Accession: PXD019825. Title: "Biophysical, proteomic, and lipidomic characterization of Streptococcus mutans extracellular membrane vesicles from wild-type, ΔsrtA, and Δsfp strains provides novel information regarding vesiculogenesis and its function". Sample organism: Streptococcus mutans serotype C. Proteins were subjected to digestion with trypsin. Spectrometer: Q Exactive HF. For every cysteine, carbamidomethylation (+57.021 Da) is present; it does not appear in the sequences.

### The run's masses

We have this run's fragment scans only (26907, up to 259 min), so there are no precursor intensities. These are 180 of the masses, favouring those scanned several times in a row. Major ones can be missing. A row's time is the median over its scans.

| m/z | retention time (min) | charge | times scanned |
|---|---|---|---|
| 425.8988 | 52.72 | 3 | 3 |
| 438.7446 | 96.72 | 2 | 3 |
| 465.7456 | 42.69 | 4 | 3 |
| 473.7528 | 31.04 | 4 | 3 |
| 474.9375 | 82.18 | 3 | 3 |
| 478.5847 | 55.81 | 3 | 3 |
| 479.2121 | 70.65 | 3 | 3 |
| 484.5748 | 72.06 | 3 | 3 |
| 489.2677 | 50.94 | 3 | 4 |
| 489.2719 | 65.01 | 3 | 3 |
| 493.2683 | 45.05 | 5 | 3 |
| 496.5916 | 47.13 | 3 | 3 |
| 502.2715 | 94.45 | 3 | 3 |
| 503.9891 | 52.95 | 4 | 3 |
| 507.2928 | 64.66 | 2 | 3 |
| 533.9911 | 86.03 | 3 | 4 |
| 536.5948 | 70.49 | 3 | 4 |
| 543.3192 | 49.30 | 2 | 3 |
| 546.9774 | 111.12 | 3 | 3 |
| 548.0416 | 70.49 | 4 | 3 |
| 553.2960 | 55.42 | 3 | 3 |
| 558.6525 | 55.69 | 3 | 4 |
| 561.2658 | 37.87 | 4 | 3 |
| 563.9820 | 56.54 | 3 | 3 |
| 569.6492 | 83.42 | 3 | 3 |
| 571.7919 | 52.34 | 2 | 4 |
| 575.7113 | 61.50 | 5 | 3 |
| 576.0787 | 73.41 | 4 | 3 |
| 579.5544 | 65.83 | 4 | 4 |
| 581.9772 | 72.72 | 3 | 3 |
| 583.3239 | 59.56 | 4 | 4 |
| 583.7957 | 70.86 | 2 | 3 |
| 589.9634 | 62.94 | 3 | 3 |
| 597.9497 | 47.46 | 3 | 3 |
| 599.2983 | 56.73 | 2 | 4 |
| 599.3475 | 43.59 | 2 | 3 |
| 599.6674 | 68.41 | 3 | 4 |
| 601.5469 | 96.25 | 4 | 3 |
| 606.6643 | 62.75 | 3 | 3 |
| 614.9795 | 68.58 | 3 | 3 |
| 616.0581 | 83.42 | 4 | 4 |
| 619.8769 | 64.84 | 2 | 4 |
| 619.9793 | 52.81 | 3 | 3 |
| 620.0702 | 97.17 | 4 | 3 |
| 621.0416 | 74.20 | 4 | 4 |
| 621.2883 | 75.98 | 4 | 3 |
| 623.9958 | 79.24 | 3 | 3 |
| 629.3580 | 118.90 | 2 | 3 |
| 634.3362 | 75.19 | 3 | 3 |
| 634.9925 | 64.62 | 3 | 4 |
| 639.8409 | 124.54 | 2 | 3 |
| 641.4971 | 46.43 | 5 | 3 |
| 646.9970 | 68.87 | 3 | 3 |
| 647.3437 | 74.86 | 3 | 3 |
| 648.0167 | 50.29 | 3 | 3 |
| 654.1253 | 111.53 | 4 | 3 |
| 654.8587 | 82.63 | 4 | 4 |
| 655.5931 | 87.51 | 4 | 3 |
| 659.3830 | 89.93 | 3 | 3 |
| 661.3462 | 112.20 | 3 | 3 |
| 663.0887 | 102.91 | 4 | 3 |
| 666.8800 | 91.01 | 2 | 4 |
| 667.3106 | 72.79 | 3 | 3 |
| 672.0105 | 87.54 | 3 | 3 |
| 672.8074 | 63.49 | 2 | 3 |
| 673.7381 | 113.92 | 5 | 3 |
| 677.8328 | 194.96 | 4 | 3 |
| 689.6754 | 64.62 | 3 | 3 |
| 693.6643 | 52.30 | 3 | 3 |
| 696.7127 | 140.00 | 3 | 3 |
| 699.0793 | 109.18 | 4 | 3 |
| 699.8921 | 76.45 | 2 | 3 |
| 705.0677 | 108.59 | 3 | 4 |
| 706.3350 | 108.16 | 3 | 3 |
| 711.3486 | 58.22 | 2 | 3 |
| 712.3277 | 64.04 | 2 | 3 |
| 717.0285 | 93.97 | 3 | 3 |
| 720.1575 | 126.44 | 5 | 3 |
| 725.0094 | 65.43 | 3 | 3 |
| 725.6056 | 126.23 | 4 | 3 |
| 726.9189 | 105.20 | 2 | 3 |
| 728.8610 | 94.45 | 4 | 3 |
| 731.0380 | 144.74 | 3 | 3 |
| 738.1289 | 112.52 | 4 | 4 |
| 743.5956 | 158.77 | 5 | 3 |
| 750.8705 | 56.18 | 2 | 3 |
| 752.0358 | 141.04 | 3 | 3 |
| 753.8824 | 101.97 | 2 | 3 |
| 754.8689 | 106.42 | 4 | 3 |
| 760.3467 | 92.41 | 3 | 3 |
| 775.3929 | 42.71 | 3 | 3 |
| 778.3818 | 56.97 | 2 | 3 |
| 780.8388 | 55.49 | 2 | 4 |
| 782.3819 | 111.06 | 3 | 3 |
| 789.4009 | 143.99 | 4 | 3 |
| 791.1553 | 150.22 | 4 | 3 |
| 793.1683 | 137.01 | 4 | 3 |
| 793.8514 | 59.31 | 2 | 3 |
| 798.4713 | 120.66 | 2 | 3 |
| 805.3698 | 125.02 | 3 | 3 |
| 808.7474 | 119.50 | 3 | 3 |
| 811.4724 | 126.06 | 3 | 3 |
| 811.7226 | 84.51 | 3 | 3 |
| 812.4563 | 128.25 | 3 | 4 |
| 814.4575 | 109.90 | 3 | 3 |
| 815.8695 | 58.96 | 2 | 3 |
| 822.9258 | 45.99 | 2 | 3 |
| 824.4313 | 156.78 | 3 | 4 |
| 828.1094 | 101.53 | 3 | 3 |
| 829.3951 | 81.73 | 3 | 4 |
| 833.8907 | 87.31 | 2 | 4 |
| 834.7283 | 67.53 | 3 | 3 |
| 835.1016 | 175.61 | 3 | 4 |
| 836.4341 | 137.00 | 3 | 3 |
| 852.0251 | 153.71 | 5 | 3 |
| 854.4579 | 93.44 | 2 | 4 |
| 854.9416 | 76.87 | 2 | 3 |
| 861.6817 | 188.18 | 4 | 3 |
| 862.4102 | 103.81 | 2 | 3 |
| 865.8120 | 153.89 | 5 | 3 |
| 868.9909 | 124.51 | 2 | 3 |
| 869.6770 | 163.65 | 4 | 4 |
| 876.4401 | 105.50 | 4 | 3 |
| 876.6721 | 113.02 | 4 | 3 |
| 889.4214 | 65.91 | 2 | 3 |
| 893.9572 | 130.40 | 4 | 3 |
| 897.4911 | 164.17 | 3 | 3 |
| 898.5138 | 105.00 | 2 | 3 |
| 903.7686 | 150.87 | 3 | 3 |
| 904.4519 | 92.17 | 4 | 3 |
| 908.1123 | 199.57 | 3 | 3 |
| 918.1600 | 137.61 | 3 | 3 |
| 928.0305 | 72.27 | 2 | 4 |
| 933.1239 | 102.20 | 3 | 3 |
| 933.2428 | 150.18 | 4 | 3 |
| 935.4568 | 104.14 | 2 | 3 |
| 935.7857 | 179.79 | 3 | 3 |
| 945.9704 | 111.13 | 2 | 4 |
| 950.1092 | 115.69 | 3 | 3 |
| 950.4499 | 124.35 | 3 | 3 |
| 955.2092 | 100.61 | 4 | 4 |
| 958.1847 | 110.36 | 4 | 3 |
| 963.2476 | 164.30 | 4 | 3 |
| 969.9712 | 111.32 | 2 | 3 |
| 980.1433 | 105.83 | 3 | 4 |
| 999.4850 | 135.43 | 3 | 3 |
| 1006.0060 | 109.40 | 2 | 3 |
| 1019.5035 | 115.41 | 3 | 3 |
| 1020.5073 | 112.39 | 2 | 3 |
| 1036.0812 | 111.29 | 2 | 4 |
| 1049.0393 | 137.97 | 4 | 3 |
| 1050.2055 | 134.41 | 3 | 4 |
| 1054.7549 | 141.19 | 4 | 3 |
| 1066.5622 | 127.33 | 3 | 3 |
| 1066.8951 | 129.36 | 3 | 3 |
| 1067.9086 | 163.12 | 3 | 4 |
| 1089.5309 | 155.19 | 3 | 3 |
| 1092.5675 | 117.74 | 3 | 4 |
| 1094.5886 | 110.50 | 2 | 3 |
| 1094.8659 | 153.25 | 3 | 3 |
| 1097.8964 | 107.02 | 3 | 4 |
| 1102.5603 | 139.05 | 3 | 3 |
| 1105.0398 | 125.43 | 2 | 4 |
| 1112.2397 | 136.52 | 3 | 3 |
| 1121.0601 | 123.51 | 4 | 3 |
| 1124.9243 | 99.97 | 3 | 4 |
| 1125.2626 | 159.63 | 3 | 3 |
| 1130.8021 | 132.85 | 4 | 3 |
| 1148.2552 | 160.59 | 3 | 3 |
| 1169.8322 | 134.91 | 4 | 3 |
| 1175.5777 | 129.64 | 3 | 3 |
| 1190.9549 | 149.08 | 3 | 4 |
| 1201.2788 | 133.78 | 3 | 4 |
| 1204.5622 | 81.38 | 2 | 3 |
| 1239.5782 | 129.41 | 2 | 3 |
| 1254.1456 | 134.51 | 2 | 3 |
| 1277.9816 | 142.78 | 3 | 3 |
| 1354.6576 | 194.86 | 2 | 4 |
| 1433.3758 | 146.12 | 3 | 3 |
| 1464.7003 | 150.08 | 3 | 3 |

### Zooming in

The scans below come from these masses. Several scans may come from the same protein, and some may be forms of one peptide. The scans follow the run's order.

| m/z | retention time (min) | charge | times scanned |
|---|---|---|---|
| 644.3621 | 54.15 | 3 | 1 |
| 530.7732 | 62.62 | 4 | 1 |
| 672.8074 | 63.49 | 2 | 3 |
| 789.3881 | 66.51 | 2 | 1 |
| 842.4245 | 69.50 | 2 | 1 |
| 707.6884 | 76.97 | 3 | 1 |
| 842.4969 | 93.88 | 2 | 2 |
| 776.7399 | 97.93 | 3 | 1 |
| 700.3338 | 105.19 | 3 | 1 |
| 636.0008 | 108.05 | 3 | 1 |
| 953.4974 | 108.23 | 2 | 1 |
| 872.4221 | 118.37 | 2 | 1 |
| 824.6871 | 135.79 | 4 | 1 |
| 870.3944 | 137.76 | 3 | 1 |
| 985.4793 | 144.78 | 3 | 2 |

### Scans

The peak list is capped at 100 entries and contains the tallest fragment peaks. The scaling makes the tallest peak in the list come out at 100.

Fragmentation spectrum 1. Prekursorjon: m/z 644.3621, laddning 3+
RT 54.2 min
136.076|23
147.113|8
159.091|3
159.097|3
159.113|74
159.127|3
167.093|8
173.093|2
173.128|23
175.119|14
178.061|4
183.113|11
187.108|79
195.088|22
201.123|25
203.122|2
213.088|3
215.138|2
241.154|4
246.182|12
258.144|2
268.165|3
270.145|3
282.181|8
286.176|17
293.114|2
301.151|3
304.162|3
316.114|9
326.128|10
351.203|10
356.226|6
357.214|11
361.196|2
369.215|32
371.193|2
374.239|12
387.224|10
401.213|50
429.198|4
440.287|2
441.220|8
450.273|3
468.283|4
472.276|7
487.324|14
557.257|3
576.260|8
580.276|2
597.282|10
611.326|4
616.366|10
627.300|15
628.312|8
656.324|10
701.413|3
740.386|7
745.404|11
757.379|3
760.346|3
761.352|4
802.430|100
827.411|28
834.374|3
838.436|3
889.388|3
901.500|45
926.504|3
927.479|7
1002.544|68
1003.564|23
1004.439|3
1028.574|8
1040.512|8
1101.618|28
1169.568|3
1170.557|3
Peak identities: no assignments
Possible sequences: no confident match
Some peaks fit a peptide that may have been co-isolated: SVVTVGEEIQVK (2+), giving y1 147.11, b2 187.11, y2 246.18, b3 286.18, y3 374.24, b4 387.22, y4 487.32, y5 616.37, y6 745.40, y7 802.43, y8 901.50, y9 1002.54, y10 1101.62

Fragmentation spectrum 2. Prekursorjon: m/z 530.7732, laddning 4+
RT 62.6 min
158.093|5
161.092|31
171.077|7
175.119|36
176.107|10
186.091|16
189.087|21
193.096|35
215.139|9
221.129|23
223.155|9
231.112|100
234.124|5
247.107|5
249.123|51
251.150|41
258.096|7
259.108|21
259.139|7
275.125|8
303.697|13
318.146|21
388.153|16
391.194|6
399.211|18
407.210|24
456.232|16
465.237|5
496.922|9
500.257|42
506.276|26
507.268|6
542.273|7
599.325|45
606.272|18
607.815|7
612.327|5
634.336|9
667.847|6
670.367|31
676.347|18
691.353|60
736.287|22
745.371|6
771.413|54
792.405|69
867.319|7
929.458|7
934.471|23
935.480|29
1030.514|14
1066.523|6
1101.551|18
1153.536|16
Peak identities:
175.12  y1 +R
407.21  y3 +MT
506.28  y4 +V
634.34  y5 +Q
691.35  y6 +G
792.41  y7 +T
929.46  y8 +H
465.24  y8²⁺
1030.51  y9 +T
1101.55  y10 +A
607.82  y11²⁺ +L
676.35  y12²⁺ +H
496.92  y13³⁺ +H
158.09  y1-NH3
259.14  y2-NH3
456.23  y8-H2O²⁺
542.27  y10-H2O²⁺
667.85  y12-NH3²⁺
259.11  b2-H2O
388.15  b3-H2O
249.12  a2
Possible sequences: {"EFELLHHLATHTGQVMTR": 0.99}
Protein: Transcriptional regulatory protein WalR (covR, Q93MY4)
Further peaks fit a co-eluting peptide: STFTSMYTAVTSHR (3+), giving b2 189.09, y3 399.21, y4 500.26, y5 599.33, y6 670.37, y7 771.41, y8 934.47

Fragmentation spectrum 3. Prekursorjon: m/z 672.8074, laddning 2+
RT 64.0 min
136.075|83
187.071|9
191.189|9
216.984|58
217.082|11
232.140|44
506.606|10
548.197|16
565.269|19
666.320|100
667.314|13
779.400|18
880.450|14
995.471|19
Peak identities:
232.14  y2 +GR
565.27  y5 +AFD
666.32  y6 +T
779.40  y7 +I
880.45  y8 +T
995.47  y9 +D
187.07  b2 +EG
548.20  b5-H2O
217.08  DT internal
136.08  immonium Y
Possible sequences: {"EGYDTITAFDGR": 0.99}
Protein: Transcriptional regulatory protein WalR (covR, Q93MY4)

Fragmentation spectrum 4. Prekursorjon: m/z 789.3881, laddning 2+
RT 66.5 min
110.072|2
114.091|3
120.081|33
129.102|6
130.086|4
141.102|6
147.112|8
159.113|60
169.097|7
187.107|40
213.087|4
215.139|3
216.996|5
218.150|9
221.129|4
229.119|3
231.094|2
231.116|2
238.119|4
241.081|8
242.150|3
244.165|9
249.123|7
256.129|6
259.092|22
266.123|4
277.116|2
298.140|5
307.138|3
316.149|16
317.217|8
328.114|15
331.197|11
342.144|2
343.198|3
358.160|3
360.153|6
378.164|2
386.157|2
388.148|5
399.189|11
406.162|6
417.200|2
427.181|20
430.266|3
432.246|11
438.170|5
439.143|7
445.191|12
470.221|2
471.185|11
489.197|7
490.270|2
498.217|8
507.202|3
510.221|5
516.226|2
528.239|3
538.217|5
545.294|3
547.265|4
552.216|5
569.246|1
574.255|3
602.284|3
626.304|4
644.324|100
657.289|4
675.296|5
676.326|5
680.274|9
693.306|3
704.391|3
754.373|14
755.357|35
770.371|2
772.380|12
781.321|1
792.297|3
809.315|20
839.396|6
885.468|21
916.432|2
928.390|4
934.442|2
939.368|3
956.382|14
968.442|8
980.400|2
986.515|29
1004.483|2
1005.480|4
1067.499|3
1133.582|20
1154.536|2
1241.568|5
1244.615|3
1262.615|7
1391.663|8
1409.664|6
Peak identities:
147.11  y1 +K
218.15  y2 +A
317.22  y3 +V
432.25  y4 +D
547.27  y5 +D
644.32  y6 +P
772.38  y7 +Q
885.47  y8 +L
986.52  y9 +T
1133.58  y10 +F
1262.62  y11 +E
1391.66  y12 +E
187.11  b2 +SV
316.15  b3 +E
445.19  b4 +E
693.31  b6 +FT
934.44  b8 +LQ
129.10  y1-H2O
130.09  y1-NH3
626.30  y6-H2O
754.37  y7-H2O
755.36  y7-NH3
1244.62  y11-H2O
169.10  b2-H2O
298.14  b3-H2O
427.18  b4-H2O
574.26  b5-H2O
675.30  b6-H2O
916.43  b8-H2O
159.11  a2
417.20  a4
213.09  PD internal
215.14  TL internal
221.13  FT-CO internal
229.12  VE internal
241.08  EE-H2O internal
242.15  LQ internal
249.12  FT internal
259.09  EE internal
277.12  EF internal
328.11  PDD internal
343.20  TLQ internal
358.16  VEE internal
360.15  EFT-H2O internal
378.16  EFT internal
388.15  EEF-H2O internal
406.16  EEF internal
498.22  PDDVA internal
120.08  immonium F
Possible sequences: {"SVEEFTLQPDDVAK": 0.99}
Protein: SDR family oxidoreductase (IGS65_001305, A0AAX1K2Z7)

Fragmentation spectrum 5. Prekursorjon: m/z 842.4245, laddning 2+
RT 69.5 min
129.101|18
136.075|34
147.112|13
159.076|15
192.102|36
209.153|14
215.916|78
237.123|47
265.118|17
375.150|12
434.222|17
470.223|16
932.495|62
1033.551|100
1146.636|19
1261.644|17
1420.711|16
Peak identities:
147.11  y1 +K
434.22  y4 +SAE
932.50  y9
1033.55  y10 +T
1146.64  y11 +L
1261.64  y12 +D
265.12  b2 +YT
129.10  y1-H2O
237.12  a2
159.08  TG internal
375.15  TGTD internal
136.08  immonium Y
Possible sequences: {"YTGTDLTGTLNLSAEK": 0.90}
Protein: Osmoprotectant ABC transporter substrate-binding protein (IGS65_007395, A0AAX1K1X3)

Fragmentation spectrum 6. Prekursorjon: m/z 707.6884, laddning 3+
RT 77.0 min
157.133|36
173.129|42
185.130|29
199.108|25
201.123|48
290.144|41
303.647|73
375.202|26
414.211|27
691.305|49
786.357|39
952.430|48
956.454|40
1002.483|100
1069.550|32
Peak identities:
375.20  y3 +NNK
952.43  y8
414.21  b3 +HIY
786.36  b6 +PM(ox)Q
956.45  b8 +IG
1069.55  b9 +L
Possible sequences: {"HIYPM(ox)QIGLVYDAVENNK selected as M+1": 0.90}
Protein: Osmoprotectant ABC transporter substrate-binding protein (IGS65_007395, A0AAX1K1X3)

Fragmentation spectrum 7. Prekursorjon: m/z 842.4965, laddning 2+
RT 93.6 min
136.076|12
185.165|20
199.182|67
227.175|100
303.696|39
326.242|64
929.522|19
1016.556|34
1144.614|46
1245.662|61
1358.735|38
Peak identities:
929.52  y9
1016.56  y10 +S
1144.61  y12 +GA
1245.66  y13 +T
1358.74  y14 +I
227.18  b2 +II
326.24  b3 +V
199.18  a2
Possible sequences: {"IIVITGASGGLAEEIIK": 0.90}
Protein: SDR family oxidoreductase (IGS65_001305, A0AAX1K2Z7)

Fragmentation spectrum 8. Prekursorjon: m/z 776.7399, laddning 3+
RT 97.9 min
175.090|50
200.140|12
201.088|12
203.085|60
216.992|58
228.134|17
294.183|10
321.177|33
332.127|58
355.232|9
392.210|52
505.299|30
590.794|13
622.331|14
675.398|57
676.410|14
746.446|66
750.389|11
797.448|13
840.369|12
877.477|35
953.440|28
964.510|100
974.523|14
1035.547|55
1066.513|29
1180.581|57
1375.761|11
Peak identities:
321.18  y3 +SSK
392.21  y4 +A
505.30  y5 +I
675.40  y7 +GL
746.45  y8 +A
877.48  y9 +M
964.51  y10 +S
1035.55  y11 +A
1375.76  y14 +INI
203.09  b2 +MA
332.13  b3 +E
840.37  b8
953.44  b9 +I
1180.58  b11 +IN
590.79  b11²⁺
175.09  a2
200.14  VQ-CO internal
201.09  AE internal
228.13  VQ internal
355.23  AGLI internal
Possible sequences: {"MAEVQSGHIINIASMAGLIASSK": 0.99}
Protein: SDR family oxidoreductase (IGS65_001305, A0AAX1K2Z7)

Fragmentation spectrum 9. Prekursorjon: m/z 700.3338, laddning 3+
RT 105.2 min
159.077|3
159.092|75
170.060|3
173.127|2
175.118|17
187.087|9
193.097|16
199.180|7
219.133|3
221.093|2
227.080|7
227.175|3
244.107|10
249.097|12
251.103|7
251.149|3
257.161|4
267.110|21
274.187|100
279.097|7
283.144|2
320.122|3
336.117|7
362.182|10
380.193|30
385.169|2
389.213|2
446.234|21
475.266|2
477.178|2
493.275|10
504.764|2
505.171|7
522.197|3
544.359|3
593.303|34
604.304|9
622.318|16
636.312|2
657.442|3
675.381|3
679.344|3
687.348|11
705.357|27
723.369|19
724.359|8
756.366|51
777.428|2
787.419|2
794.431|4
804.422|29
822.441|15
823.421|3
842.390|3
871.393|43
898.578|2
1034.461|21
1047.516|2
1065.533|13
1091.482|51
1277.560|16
Peak identities:
175.12  y1 +R
274.19  y2 +V
389.21  y3 +D
446.23  y4 +G
593.30  y5 +F
756.37  y6 +Y
871.39  y7 +D
1034.46  y8 +Y
1091.48  y9 +G
1277.56  y10 +W
267.11  b2 +EH
380.19  b3 +L
493.28  b4 +L
622.32  b5 +E
723.37  b6 +T
362.18  b6²⁺
822.44  b7 +V
504.76  b8²⁺ +W
1065.53  b9 +G
257.16  y2-NH3
249.10  b2-H2O
475.27  b4-H2O
604.30  b5-H2O
705.36  b6-H2O
804.42  b7-H2O
1047.52  b9-H2O
193.10  GY-CO internal
199.18  LL-CO internal
221.09  GY internal
227.18  LL internal
244.11  WG internal
251.10  YD-CO internal
251.15  HL internal
279.10  YD internal
320.12  FGD internal
336.12  GYD internal
522.20  WGYD internal
159.09  immonium W
Possible sequences: {"EHLLETVWGYDYFGDVR": 0.99}
Protein: Transcriptional regulatory protein WalR (covR, Q93MY4)

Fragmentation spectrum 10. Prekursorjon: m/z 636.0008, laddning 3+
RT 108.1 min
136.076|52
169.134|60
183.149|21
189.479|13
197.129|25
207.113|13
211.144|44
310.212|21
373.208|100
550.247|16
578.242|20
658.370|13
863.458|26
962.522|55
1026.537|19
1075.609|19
Peak identities:
373.21  y3 +PEK
658.37  y6 +TAI
578.24  b5
863.46  y16-NH3²⁺
207.11  a2
550.25  a5
169.13  PV-CO internal
183.15  IP-CO internal
197.13  PV internal
211.14  IP internal
310.21  IPV internal
136.08  immonium Y
Possible sequences: {"YADDIPVVFEVTAIPEK": 0.60}
Protein: GntR family transcriptional regulator (IGS65_002925, A0AAX1K471), if the peptide is right

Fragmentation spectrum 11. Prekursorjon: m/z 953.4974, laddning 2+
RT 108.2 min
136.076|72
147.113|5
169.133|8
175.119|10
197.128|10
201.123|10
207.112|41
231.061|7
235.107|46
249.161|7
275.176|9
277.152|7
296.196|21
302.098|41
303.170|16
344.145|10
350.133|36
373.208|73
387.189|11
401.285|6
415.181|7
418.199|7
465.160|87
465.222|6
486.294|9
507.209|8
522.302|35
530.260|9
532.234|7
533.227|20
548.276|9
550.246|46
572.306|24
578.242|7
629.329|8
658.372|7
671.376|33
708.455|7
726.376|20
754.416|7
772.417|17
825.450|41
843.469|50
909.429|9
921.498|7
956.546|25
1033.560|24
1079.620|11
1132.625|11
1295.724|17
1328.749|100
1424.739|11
Peak identities:
147.11  y1 +K
373.21  y3 +PE
486.29  y4 +I
658.37  y6 +TA
1033.56  y9 +FEV
1132.63  y10 +V
1328.75  y12 +PV
235.11  b2 +YA
350.13  b3 +D
465.16  b4 +D
578.24  b5 +I
207.11  a2
169.13  PV-CO internal
197.13  PV internal
201.12  VT internal
231.06  DD internal
296.20  PVV internal
302.10  ADD internal
344.15  DDI internal
415.18  ADDI internal
572.31  PVVFE internal
671.38  PVVFEV internal
136.08  immonium Y
Possible sequences: {"YADDIPVVFEVTAIPEK": 0.99}
Protein: GntR family transcriptional regulator (IGS65_002925, A0AAX1K471)

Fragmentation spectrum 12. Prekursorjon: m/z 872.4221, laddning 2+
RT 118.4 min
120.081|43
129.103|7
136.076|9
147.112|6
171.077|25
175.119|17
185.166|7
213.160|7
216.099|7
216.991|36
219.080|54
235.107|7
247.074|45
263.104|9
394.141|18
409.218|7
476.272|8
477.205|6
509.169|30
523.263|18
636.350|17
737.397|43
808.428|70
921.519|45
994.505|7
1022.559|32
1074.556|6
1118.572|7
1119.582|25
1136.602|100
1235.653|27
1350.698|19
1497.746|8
Peak identities:
175.12  y1 +R
409.22  y3 +FS
523.26  y4 +N
636.35  y5 +I
737.40  y6 +T
808.43  y7 +A
921.52  y8 +L
1022.56  y9 +T
1136.60  y10 +N
1235.65  y11 +V
1350.70  y12 +D
1497.75  y13 +F
247.07  b2 +DM
394.14  b3 +F
509.17  b4 +D
1119.58  y10-NH3
219.08  a2
216.10  NT internal
235.11  FS internal
263.10  FD internal
120.08  immonium F
Possible sequences: {"DMFDVNTLATINFSR": 0.99}
Protein: SDR family oxidoreductase (IGS65_001305, A0AAX1K2Z7)

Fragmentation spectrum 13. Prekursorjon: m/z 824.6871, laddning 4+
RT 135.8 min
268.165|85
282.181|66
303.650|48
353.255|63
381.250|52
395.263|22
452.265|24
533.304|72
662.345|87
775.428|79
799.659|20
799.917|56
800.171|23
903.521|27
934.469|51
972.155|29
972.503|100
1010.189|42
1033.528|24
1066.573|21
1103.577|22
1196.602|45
Peak identities: no assignments
Possible sequences: unidentified

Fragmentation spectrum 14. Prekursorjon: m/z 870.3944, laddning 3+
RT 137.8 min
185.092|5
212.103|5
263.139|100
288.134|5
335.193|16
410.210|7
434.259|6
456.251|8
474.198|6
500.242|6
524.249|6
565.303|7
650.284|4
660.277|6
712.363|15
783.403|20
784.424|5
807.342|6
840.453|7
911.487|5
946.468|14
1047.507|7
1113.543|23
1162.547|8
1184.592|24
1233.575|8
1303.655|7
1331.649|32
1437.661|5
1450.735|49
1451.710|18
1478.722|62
Peak identities:
335.19  y3 +TSK
434.26  y4 +V
565.30  y5 +M
712.36  y6 +F
783.40  y7 +A
946.47  y8 +Y
1047.51  y9 +T
1162.55  y10 +D
1233.58  y11 +A
1437.66  y13 +GF
474.20  b4-H2O
660.28  b5-H2O
807.34  b6-H2O
Possible sequences: {"FDQTWFPSYGFADTYAFMVTSK": 0.90}
Protein: Osmoprotectant ABC transporter substrate-binding protein (IGS65_007395, A0AAX1K1X3)

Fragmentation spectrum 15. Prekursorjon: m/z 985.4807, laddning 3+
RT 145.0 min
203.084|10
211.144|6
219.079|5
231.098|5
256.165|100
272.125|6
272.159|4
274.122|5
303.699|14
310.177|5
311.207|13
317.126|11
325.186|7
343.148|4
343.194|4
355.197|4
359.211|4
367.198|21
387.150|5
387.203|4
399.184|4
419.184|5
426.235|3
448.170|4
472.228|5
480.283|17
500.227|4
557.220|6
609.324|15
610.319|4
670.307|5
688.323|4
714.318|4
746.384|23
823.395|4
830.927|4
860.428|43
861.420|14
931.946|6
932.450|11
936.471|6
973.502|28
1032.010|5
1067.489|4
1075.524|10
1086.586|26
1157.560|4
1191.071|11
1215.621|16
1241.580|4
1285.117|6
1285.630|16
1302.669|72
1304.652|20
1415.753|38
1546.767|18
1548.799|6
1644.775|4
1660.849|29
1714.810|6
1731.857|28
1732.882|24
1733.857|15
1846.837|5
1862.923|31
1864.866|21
Peak identities:
310.18  y2 +YK
367.20  y3 +G
480.28  y4 +L
609.32  y5 +E
746.38  y6 +H
860.43  y7 +N
973.50  y8 +I
1086.59  y9 +L
1215.62  y10 +E
1302.67  y11 +S
1415.75  y12 +I
1546.77  y13 +M
1660.85  y14 +N
830.93  y14²⁺
1731.86  y15 +A
1862.92  y16 +M
931.95  y16²⁺
1032.01  y18²⁺ +SI
1075.52  y19²⁺ +S
256.17  b3 +IAA
387.20  b4 +M
1285.63  y11-NH3
359.21  a4
203.08  AM internal
219.08  MS internal
231.10  TE internal
274.12  AAM internal
317.13  MAN internal
448.17  MANM internal
932.45  y16²⁺ iso1
Possible sequences: {"IAAMSTTESSIMANMISELINHELGYK": 0.99}
Protein: Osmoprotectant ABC transporter substrate-binding protein (IGS65_007395, A0AAX1K1X3)

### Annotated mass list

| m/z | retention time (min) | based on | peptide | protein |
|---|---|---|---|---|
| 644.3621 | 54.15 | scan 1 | unlabelled | - |
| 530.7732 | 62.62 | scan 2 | EFELLHHLATHTGQVMTR | covR |
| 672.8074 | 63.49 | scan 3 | EGYDTITAFDGR | covR |
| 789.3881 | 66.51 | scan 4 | SVEEFTLQPDDVAK | SDR family oxidoreductase (A0AAX1K2Z7) |
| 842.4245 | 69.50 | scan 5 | YTGTDLTGTLNLSAEK | Osmoprotectant ABC transporter substrate-binding protein (A0AAX1K1X3) |
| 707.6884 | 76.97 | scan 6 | HIYPM(ox)QIGLVYDAVENNK selected as M+1 | Osmoprotectant ABC transporter substrate-binding protein (A0AAX1K1X3) |
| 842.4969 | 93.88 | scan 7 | IIVITGASGGLAEEIIK | SDR family oxidoreductase (A0AAX1K2Z7) |
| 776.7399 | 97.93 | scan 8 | MAEVQSGHIINIASMAGLIASSK | SDR family oxidoreductase (A0AAX1K2Z7) |
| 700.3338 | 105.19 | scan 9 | EHLLETVWGYDYFGDVR | covR |
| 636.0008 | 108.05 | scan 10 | YADDIPVVFEVTAIPEK (uncertain) | GntR family transcriptional regulator (A0AAX1K471), if the peptide is right |
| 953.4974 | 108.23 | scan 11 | YADDIPVVFEVTAIPEK | GntR family transcriptional regulator (A0AAX1K471) |
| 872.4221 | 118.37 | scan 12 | DMFDVNTLATINFSR | SDR family oxidoreductase (A0AAX1K2Z7) |
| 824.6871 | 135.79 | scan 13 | unlabelled | - |
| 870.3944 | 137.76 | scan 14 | FDQTWFPSYGFADTYAFMVTSK | Osmoprotectant ABC transporter substrate-binding protein (A0AAX1K1X3) |
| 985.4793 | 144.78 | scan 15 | IAAMSTTESSIMANMISELINHELGYK | Osmoprotectant ABC transporter substrate-binding protein (A0AAX1K1X3) |

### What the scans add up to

- Scans 2, 3 and 9: 3 peptides of Transcriptional regulatory protein WalR (covR, Q93MY4). These scans cover residues 24-35 and 164-198 of its 235 residues.
- Scans 4, 7, 8 and 12: 4 peptides of SDR family oxidoreductase (IGS65_001305, A0AAX1K2Z7). These scans cover residues 5-21, 101-115, 121-143 and 197-210 of its 254 residues.
- Scans 5, 6, 14 and 15: 4 peptides of Osmoprotectant ABC transporter substrate-binding protein (IGS65_007395, A0AAX1K1X3). These scans cover residues 40-66, 95-110, 127-148 and 197-214 of its 311 residues.